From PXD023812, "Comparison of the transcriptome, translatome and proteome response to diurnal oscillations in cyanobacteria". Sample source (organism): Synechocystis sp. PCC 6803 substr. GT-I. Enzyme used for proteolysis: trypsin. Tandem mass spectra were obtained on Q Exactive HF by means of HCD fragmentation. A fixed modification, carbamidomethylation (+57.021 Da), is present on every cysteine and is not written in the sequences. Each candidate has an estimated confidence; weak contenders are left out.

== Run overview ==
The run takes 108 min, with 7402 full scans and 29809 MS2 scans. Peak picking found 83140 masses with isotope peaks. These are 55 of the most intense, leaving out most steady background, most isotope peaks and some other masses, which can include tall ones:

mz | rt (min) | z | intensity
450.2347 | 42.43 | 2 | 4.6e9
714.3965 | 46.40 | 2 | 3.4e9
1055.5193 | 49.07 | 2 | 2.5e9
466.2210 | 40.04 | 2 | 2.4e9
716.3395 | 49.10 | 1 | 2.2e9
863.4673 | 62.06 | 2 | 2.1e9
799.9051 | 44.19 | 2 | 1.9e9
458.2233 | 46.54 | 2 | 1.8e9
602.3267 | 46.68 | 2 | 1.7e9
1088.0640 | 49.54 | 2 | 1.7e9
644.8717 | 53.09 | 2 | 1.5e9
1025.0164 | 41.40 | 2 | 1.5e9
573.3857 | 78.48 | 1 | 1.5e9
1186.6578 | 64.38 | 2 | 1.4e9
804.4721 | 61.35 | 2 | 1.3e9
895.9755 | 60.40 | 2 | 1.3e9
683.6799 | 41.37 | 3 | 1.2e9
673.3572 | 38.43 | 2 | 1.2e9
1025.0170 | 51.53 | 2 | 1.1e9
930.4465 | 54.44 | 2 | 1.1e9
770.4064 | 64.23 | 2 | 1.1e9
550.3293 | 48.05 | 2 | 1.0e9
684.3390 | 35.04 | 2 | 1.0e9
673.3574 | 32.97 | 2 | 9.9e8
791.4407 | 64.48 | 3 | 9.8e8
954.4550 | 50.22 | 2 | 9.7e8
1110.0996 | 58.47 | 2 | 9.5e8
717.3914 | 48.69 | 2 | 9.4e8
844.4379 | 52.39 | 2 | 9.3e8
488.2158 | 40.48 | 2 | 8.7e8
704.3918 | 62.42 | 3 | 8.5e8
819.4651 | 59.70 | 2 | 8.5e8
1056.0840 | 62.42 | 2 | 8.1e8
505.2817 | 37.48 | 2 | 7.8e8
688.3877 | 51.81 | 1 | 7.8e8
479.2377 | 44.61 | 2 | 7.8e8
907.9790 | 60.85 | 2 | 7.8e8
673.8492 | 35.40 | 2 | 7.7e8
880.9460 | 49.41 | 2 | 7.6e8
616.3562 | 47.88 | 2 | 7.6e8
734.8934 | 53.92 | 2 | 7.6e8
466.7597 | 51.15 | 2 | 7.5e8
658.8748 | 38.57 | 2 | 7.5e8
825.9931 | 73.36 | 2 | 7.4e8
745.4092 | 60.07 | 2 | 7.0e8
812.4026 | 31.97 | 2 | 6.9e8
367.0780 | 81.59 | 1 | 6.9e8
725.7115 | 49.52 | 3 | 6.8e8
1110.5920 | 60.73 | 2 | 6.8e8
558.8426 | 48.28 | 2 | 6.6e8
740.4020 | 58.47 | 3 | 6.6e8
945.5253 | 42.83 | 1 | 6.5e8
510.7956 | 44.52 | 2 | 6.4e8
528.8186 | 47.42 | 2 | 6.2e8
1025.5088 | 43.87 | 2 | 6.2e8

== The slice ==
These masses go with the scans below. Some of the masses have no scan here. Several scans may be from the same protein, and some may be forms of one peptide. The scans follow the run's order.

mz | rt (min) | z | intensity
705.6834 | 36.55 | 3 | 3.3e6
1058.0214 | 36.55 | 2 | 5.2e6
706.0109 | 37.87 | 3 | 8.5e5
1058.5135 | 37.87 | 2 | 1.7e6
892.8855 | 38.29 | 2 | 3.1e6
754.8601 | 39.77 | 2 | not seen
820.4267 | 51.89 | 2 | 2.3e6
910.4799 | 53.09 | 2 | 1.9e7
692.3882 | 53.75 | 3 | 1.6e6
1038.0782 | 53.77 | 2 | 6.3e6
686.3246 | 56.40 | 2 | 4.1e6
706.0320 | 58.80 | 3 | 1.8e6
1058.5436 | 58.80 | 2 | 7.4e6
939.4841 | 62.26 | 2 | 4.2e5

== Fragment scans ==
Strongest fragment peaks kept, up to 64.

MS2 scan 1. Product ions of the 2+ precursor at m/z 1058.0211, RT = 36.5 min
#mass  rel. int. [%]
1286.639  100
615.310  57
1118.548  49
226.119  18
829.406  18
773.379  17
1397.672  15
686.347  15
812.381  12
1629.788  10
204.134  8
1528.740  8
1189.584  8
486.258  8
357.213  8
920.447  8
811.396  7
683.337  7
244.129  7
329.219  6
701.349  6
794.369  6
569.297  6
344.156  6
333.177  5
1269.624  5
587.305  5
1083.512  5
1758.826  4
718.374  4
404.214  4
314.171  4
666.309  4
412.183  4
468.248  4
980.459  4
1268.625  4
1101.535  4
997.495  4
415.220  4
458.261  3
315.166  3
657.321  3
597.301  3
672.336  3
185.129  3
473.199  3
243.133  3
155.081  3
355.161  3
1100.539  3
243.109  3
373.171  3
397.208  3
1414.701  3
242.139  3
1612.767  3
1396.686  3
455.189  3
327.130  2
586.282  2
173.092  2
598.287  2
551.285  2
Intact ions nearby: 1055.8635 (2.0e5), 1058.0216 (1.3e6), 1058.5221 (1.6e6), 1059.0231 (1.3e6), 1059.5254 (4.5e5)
Best match: ATALETNQPAPTFSAPNAEGK [very high, 99%]
From: thioredoxin-dependent peroxiredoxin (bcp, P72697)
Ions assigned: 155.081 is b2-H2O, 173.092 is b2, 185.129 is int AL, 204.134 is y2, 226.119 is b3-H2O, 243.109 is int NQ, 243.133 is int LE, 244.129 is b3, 314.171 is int ALE, 315.166 is y3-H2O, 329.219 is a4, 333.177 is y3, 344.156 is int TNQ, 357.213 is b4, 404.214 is y4, 412.183 is int PNAE, 415.220 is int TALE, 458.261 is a5, 468.248 is b5-H2O, 473.199 is int ETNQ, 486.258 is b5, 569.297 is b6-H2O, 587.305 is b6, 597.301 is y6-H2O, 598.287 is y6-NH3, 615.310 is y6, 683.337 is b7-H2O, 686.347 is y7, 701.349 is b7, 773.379 is y8, 811.396 is b8-H2O, 812.381 is b8-NH3, 829.406 is b8, 920.447 is y9, 997.495 is b10, 1100.539 is y11-H2O, 1101.535 is y11-H2O 13C, 1118.548 is y11, 1189.584 is y12, 1268.625 is y13-H2O, 1269.624 is y13-H2O 13C, 1286.639 is y13, 1396.686 is y14-H2O, 1397.672 is y14-NH3, 1414.701 is y14, 1528.740 is y15, 1612.767 is y16-NH3, 1629.788 is y16, 1758.826 is y17

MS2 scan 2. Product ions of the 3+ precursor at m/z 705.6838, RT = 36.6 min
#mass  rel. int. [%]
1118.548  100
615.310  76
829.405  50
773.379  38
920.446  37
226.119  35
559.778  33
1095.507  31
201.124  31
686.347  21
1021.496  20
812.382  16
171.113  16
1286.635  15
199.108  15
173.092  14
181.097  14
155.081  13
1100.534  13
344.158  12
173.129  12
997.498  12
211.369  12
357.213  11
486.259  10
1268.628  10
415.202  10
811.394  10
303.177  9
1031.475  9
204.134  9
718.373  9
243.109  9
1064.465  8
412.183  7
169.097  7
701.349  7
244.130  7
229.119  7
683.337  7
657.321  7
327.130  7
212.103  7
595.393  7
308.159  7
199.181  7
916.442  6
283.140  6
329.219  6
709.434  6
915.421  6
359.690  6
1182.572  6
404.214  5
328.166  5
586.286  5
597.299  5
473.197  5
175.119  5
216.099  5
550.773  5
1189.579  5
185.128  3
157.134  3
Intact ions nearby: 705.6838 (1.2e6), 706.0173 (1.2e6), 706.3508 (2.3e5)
The same neutral mass as scan 1, at another charge and at about the same time. The peaks in common include scan 1's y4, y6, y7, y8, y9, y11, y12 and y13.
Best match: ATALETNQPAPTFSAPNAEGK [very high, 99%]
From: thioredoxin-dependent peroxiredoxin (bcp, P72697)
Ions assigned: 155.081 is b2-H2O, 157.134 is int AL-CO, 169.097 is int PA, 171.113 is int PT-CO, 173.092 is b2, 181.097 is int PT-H2O, 185.128 is int AL, 199.108 is int PT, 204.134 is y2, 212.103 is int PN, 216.099 is int TN, 226.119 is b3-H2O, 243.109 is int NQ, 244.130 is b3, 283.140 is int APN, 308.159 is y6^2+, 329.219 is a4, 344.158 is int TNQ, 357.213 is b4, 404.214 is y4, 412.183 is int PNAE, 473.197 is int ETNQ, 486.259 is b5, 550.773 is y11-H2O^2+, 559.778 is y11^2+, 586.286 is y12-H2O^2+, 597.299 is y6-H2O, 615.310 is y6, 683.337 is b7-H2O, 686.347 is y7, 701.349 is b7, 773.379 is y8, 811.394 is b8-H2O, 812.382 is b8-NH3, 829.405 is b8, 920.446 is y9, 997.498 is b10, 1021.496 is y10, 1100.534 is y11-H2O, 1118.548 is y11, 1189.579 is y12, 1268.628 is y13-H2O, 1286.635 is y13

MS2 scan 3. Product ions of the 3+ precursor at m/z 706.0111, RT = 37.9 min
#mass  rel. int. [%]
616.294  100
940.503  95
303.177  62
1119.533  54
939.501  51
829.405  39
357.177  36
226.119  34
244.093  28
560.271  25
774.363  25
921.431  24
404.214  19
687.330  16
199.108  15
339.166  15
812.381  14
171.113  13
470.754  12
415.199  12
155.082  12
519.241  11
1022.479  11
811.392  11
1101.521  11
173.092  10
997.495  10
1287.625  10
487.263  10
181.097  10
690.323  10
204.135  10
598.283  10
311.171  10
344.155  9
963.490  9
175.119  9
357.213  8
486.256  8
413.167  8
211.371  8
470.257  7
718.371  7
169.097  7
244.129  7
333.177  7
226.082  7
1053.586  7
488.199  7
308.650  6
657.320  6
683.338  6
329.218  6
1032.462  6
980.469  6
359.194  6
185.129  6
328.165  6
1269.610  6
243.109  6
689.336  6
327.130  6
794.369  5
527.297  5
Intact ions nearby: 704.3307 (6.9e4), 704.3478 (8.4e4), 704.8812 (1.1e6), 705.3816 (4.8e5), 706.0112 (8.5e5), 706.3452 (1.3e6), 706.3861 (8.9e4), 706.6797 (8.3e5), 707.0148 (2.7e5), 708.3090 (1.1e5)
Relative to scan 2, the neutral mass is about 0.98 Da heavier. Shared peaks include scan 2's b2, b3, b4, b5, b8, b10, y2 and y4. Moved by the same mass, divided by the ion's charge: scan 2's y6 to 616.294, y6^2+ to 308.650, y7 to 687.330, y8 to 774.363, y9 to 921.431.
Best match: ATALETNQPAPTFSAPN[+0.9840]AEGK [very high, 99%]
From: thioredoxin-dependent peroxiredoxin (bcp, P72697)
Ions assigned: 155.082 is b2-H2O, 169.097 is int PA, 171.113 is int PT-CO, 173.092 is b2, 181.097 is int PT-H2O, 185.129 is int AL, 199.108 is int PT, 204.135 is y2, 226.119 is b3-H2O, 243.109 is int NQ, 244.129 is b3, 308.650 is y6^2+, 329.218 is a4, 333.177 is y3, 344.155 is int TNQ, 357.213 is b4, 404.214 is y4, 413.167 is int PN[+0.9840]AE, 486.256 is b5, 519.241 is y5, 560.271 is y11^2+, 598.283 is y6-H2O, 616.294 is y6, 683.338 is b7-H2O, 687.330 is y7, 774.363 is y8, 811.392 is b8-H2O, 812.381 is b8-NH3, 829.405 is b8, 921.431 is y9, 980.469 is b10-NH3, 997.495 is b10, 1022.479 is y10, 1101.521 is y11-H2O, 1119.533 is y11, 1269.610 is y13-H2O, 1287.625 is y13

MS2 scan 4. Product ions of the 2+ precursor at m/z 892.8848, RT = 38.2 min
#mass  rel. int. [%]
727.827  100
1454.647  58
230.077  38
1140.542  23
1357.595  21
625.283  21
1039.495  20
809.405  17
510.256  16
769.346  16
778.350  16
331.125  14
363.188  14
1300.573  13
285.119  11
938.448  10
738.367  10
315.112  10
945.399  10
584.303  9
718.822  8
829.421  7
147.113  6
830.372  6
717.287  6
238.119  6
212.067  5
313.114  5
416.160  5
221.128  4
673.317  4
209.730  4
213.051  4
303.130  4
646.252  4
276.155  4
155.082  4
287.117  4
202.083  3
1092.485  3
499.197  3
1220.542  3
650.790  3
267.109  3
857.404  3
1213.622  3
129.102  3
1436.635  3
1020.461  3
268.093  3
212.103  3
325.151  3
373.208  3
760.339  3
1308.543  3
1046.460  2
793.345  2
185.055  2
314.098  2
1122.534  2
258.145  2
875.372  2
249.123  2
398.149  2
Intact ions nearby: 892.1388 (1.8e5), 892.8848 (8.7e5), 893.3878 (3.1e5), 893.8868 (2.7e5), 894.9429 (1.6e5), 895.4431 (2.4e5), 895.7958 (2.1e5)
Best match: DNTPGCTTEAIDFSEK [very high, 99%]
From: thioredoxin-dependent peroxiredoxin (bcp, P72697)
Ions assigned: 129.102 is y1-H2O, 147.113 is y1, 155.082 is int PG, 202.083 is a2, 212.067 is b2-H2O, 213.051 is b2-NH3, 230.077 is b2, 258.145 is y2-H2O, 276.155 is y2, 303.130 is a3, 313.114 is b3-H2O, 314.098 is b3-NH3, 315.112 is int PGC, 331.125 is b3, 363.188 is y3, 416.160 is int TPGC, 510.256 is y4, 625.283 is y5, 646.252 is int PGCTTE, 650.790 is y11^2+, 718.822 is y13-H2O^2+, 727.827 is y13^2+, 738.367 is y6, 769.346 is y14-H2O^2+, 778.350 is y14^2+, 809.405 is y7, 938.448 is y8, 1039.495 is y9, 1122.534 is y10-H2O, 1140.542 is y10, 1300.573 is y11, 1357.595 is y12, 1436.635 is y13-H2O, 1454.647 is y13

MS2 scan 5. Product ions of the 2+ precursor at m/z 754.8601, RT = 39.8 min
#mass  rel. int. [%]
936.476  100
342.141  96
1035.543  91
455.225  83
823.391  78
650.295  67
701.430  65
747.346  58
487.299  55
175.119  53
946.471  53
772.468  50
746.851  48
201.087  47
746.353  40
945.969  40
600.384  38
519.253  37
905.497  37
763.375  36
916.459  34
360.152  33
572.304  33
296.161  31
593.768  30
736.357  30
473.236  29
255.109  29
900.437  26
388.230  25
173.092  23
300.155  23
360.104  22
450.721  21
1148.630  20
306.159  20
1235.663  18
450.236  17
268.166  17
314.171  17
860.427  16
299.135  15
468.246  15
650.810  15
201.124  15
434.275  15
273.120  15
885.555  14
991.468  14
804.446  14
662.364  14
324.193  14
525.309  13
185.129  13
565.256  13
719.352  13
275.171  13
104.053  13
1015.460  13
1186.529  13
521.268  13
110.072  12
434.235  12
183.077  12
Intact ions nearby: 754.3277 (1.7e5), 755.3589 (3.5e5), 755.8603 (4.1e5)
Best match: MN[+0.9840]DEITETVTVAGK [low, 50%]
From: Diaminopimelate decarboxylase (lysA, Q55484), if the peptide is right
Ions assigned: 104.053 is imm(M), 275.171 is y3, 746.353 is parent-NH3^2+, 746.851 is parent-NH3^2+ 13C, 804.446 is y8, 905.497 is y9

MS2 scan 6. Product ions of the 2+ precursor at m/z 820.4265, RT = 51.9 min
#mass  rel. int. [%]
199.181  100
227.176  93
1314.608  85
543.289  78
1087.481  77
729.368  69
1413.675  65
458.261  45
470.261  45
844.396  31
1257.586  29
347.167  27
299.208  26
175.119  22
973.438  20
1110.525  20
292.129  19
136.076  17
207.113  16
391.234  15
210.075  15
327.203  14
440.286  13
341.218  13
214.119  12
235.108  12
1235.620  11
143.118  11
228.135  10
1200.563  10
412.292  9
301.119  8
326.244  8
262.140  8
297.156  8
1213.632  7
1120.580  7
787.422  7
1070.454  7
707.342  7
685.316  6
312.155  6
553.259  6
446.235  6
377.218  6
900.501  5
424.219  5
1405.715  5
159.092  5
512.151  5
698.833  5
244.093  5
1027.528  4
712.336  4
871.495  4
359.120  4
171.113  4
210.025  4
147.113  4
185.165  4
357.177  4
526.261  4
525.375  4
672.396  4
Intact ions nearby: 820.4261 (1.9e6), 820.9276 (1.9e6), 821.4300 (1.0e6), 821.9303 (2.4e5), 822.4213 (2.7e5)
Best match: LIVGGINEDWPVGDR [very high, 99%]
From: Slr1195 protein (slr1195, P73343)
Ions assigned: 143.118 is int GI-CO, 159.092 is imm(W), 171.113 is int GI, 175.119 is y1, 199.181 is a2, 214.119 is int VGG, 227.176 is b2, 228.135 is int IN, 244.093 is int NE, 326.244 is b3, 327.203 is int IVGG, 347.167 is y3, 357.177 is int INE, 359.120 is int NED, 412.292 is a5, 440.286 is b5, 446.235 is y4, 526.261 is y5-NH3, 543.289 is y5, 698.833 is y13-NH3^2+, 707.342 is y13^2+, 712.336 is y6-NH3, 729.368 is y6, 844.396 is y7, 973.438 is y8, 1070.454 is y9-NH3, 1087.481 is y9, 1200.563 is y10, 1257.586 is y11, 1314.608 is y12, 1413.675 is y13

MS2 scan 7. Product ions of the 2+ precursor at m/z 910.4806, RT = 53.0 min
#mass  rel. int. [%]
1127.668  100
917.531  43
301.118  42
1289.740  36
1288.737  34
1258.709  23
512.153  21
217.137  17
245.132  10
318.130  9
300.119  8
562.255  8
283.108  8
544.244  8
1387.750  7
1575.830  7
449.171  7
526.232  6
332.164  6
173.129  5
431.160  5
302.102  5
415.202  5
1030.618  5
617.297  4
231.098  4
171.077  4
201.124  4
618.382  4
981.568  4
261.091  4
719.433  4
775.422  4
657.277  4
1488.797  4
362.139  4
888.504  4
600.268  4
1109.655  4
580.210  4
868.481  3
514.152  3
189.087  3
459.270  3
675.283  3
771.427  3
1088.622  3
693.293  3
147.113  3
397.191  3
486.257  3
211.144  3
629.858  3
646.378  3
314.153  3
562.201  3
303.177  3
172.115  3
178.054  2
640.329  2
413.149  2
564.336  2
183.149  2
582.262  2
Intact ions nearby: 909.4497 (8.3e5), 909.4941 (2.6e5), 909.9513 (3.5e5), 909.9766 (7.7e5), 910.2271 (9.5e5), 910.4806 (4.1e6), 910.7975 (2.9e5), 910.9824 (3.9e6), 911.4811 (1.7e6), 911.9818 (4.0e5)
Best match: MLSTEMPLPTTGSTLLK [very high, 99%]
From: Diaminopimelate decarboxylase (lysA, Q55484)
Ions assigned: 147.113 is y1, 171.077 is int ST-H2O, 173.129 is int LS-CO, 183.149 is int PL-CO, 189.087 is int ST, 201.124 is int LS, 211.144 is int PL, 217.137 is a2, 231.098 is int TE, 245.132 is b2, 261.091 is int EM, 300.119 is int STE-H2O, 314.153 is b3-H2O, 318.130 is int STE, 332.164 is b3, 362.139 is int TEM, 415.202 is b4-H2O, 449.171 is int STEM, 459.270 is y9^2+, 544.244 is b5-H2O, 562.255 is b5, 564.336 is y11^2+, 618.382 is y6, 629.858 is y12^2+, 675.283 is b6-H2O, 693.293 is b6, 719.433 is y7, 917.531 is y9, 1030.618 is y10, 1109.655 is y11-H2O, 1127.668 is y11, 1258.709 is y12, 1387.750 is y13, 1488.797 is y14, 1575.830 is y15

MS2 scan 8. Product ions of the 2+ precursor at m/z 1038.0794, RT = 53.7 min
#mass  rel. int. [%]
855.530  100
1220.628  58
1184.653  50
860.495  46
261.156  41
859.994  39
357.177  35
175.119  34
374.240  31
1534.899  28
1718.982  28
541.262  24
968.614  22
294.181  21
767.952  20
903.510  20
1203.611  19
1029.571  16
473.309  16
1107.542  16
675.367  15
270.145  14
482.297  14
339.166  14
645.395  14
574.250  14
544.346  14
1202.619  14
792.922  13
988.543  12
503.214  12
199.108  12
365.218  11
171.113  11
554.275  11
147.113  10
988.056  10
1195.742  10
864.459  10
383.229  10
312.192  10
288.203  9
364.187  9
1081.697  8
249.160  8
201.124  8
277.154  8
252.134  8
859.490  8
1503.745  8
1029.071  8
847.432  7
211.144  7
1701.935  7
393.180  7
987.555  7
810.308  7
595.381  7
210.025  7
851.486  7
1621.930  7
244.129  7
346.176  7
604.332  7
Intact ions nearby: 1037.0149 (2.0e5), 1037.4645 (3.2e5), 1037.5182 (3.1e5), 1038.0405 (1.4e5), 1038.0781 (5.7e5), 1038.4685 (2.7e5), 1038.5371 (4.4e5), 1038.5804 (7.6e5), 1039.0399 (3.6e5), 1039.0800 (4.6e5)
Best match: TPASPSPNQNLLPLTAVINK [very high, 99%]
From: Diaminopimelate decarboxylase (lysA, Q55484)
Ions assigned: 147.113 is y1, 171.113 is a2, 199.108 is b2, 211.144 is int LP, 244.129 is y2-NH3, 252.134 is b3-H2O, 261.156 is y2, 270.145 is b3, 294.181 is int PLT-H2O, 312.192 is int PLT, 339.166 is b4-H2O, 357.177 is b4, 374.240 is y3, 383.229 is int PLTA, 473.309 is y4, 482.297 is int PLTAV, 541.262 is b6, 544.346 is y5, 595.381 is int PLTAVI, 645.395 is y6, 767.952 is y14^2+, 851.486 is y16-NH3^2+, 855.530 is y8, 859.994 is y16^2+, 860.495 is y16^2+ 13C, 903.510 is y17^2+, 968.614 is y9, 987.555 is y19^2+, 988.056 is y19^2+ 13C, 1029.071 is parent-H2O^2+, 1029.571 is parent-NH3^2+, 1081.697 is y10, 1107.542 is b11, 1195.742 is y11, 1202.619 is b12-H2O, 1203.611 is b12-NH3, 1220.628 is b12, 1534.899 is y14, 1621.930 is y15, 1718.982 is y16
Apparently also in the isolation window: LYSLDGNQPVEAIATNLEK, charge 2, m/z 1038.04; its peaks: 277.154 is b2, 364.187 is b3, 604.332 is y5, 675.367 is y6, 859.490 is y8, 1184.653 is y11

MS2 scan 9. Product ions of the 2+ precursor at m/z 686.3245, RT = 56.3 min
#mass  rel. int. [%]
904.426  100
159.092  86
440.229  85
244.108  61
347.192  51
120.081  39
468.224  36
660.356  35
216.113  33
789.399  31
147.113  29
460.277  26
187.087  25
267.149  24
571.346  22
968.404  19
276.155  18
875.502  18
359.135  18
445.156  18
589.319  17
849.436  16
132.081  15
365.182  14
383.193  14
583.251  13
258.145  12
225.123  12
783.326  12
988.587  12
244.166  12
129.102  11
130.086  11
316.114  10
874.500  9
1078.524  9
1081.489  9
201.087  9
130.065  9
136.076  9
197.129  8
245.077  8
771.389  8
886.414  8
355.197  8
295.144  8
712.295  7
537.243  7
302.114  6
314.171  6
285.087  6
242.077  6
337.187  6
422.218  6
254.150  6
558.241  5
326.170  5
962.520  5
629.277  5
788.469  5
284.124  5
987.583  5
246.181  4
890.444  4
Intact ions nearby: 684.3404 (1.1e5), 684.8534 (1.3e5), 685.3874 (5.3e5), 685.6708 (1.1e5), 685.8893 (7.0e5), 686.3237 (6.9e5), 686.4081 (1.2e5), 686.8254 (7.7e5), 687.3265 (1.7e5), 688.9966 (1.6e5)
Best match: [-17.0265]-QLGWDEAEIAEK [very high, 99%]
From: Diaminopimelate decarboxylase (lysA, Q55484)
Ions assigned: 129.102 is y1-H2O, 130.086 is y1-NH3, 147.113 is y1, 159.092 is imm(W), 197.129 is a2, 201.087 is int EA, 216.113 is int GW-CO, 225.123 is b2, 244.108 is int GW, 245.077 is int DE, 254.150 is a3, 258.145 is y2-H2O, 276.155 is y2, 302.114 is int WD, 314.171 is int AEI, 316.114 is int DEA, 347.192 is y3, 359.135 is int GWD, 440.229 is a4, 445.156 is int DEAE, 460.277 is y4, 468.224 is b4, 537.243 is y9-NH3^2+, 583.251 is b5, 589.319 is y5, 660.356 is y6, 712.295 is b6, 771.389 is y7-H2O, 783.326 is b7, 789.399 is y7, 886.414 is y8-H2O, 904.426 is y8

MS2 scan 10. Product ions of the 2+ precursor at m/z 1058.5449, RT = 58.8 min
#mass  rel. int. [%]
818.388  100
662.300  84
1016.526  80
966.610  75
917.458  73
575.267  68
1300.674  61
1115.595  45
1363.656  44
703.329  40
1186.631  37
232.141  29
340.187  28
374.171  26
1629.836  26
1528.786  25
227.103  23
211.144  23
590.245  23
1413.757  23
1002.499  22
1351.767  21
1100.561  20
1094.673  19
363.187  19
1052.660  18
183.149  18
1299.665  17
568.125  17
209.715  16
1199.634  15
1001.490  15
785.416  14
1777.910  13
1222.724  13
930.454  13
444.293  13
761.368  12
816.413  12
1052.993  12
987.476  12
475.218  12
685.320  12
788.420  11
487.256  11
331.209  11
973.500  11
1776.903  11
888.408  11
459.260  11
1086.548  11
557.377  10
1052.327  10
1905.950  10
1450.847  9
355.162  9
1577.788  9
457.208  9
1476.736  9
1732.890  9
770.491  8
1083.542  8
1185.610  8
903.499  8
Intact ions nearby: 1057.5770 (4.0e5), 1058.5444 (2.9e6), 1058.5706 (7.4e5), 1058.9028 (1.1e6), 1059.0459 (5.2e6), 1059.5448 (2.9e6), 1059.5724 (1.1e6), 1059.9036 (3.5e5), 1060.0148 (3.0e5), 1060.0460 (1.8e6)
Best match: LPEFTDLNAVVVGVSPDSEK [very high, 99%]
From: thioredoxin-dependent peroxiredoxin (bcp, P72697)
Ions assigned: 183.149 is a2, 211.144 is b2, 227.103 is int PE, 340.187 is b3, 363.187 is y3, 374.171 is int PEF, 459.260 is a4, 475.218 is int PEFT, 487.256 is b4, 575.267 is y5, 590.245 is int PEFTD, 662.300 is y6, 685.320 is b6-H2O, 703.329 is b6, 761.368 is y7, 788.420 is a7, 816.413 is b7, 818.388 is y8, 917.458 is y9, 930.454 is b8, 973.500 is a9, 1001.490 is b9, 1016.526 is y10, 1083.542 is b10-NH3, 1100.561 is b10, 1115.595 is y11, 1186.631 is y12, 1199.634 is b11, 1300.674 is y13, 1413.757 is y14, 1528.786 is y15, 1629.836 is y16, 1776.903 is y17, 1777.910 is y17 13C, 1905.950 is y18

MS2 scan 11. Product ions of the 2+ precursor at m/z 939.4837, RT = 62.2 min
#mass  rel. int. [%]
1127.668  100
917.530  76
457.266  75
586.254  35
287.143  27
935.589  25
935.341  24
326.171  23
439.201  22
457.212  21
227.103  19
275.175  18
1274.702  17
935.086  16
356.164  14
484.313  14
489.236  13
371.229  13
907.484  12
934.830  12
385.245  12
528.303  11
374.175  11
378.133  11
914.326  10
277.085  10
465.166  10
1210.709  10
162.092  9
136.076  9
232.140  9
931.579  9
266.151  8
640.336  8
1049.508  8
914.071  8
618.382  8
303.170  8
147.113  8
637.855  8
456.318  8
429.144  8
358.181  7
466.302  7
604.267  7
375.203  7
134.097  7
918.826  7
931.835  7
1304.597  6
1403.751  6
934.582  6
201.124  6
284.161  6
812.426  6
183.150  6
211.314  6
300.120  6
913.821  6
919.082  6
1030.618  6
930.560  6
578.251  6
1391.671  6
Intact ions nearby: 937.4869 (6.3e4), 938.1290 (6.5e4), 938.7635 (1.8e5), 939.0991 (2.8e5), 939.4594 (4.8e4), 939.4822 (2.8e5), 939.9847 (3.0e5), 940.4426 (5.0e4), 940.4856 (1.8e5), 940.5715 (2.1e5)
Compared with scan 7, this peptide measures about 58.01 Da heavier. Recurring here: that scan's y1, y6, y9, y10 and y11.
Best match: [+42.0106]-MLSTEM[+15.9949]PLPTTGSTLLK [very high, 99%]
From: Diaminopimelate decarboxylase (lysA, Q55484)
Ions assigned: 147.113 is y1, 287.143 is b2, 356.164 is b3-H2O, 358.181 is int M[+15.9949]PL, 374.175 is b3, 378.133 is int TEM[+15.9949], 456.318 is y4-H2O, 457.212 is b4-H2O, 465.166 is int STEM[+15.9949], 586.254 is b5-H2O, 604.267 is b5, 618.382 is y6, 637.855 is y12^2+, 907.484 is parent-CH4SO^2+, 917.530 is y9, 1030.618 is y10, 1127.668 is y11, 1210.709 is y12-CH4SO, 1274.702 is y12, 1403.751 is y13

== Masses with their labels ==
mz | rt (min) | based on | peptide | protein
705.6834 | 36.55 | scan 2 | ATALETNQPAPTFSAPNAEGK | bcp
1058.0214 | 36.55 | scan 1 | ATALETNQPAPTFSAPNAEGK | bcp
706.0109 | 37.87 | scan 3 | ATALETNQPAPTFSAPN[+0.9840]AEGK | bcp
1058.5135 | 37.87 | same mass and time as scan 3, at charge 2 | ATALETNQPAPTFSAPN[+0.9840]AEGK | bcp
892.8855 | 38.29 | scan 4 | DNTPGCTTEAIDFSEK | bcp
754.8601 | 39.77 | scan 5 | MN[+0.9840]DEITETVTVAGK (uncertain) | lysA, if the peptide is right
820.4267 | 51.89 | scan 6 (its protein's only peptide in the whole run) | LIVGGINEDWPVGDR | Slr1195 protein (P73343) (rests on one peptide)
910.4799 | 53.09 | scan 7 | MLSTEMPLPTTGSTLLK | lysA
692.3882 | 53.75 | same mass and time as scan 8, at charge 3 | TPASPSPNQNLLPLTAVINK | lysA
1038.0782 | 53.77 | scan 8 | TPASPSPNQNLLPLTAVINK | lysA
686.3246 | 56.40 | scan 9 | [-17.0265]-QLGWDEAEIAEK | lysA
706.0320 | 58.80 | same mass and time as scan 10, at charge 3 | LPEFTDLNAVVVGVSPDSEK | bcp
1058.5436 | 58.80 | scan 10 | LPEFTDLNAVVVGVSPDSEK | bcp
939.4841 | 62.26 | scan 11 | [+42.0106]-MLSTEM[+15.9949]PLPTTGSTLLK | lysA

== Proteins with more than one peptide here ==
- Scans 1, 2, 3, 4 and 10: 3 peptides of thioredoxin-dependent peroxiredoxin (bcp, P72697). These scans cover residues 2-22 and 42-77 of its 160 residues.
- Scans 7, 8, 9 and 11: 3 peptides of Diaminopimelate decarboxylase (lysA, Q55484). These scans cover residues 1-37 and 128-139 of its 469 residues. Scan 5 may belong here too.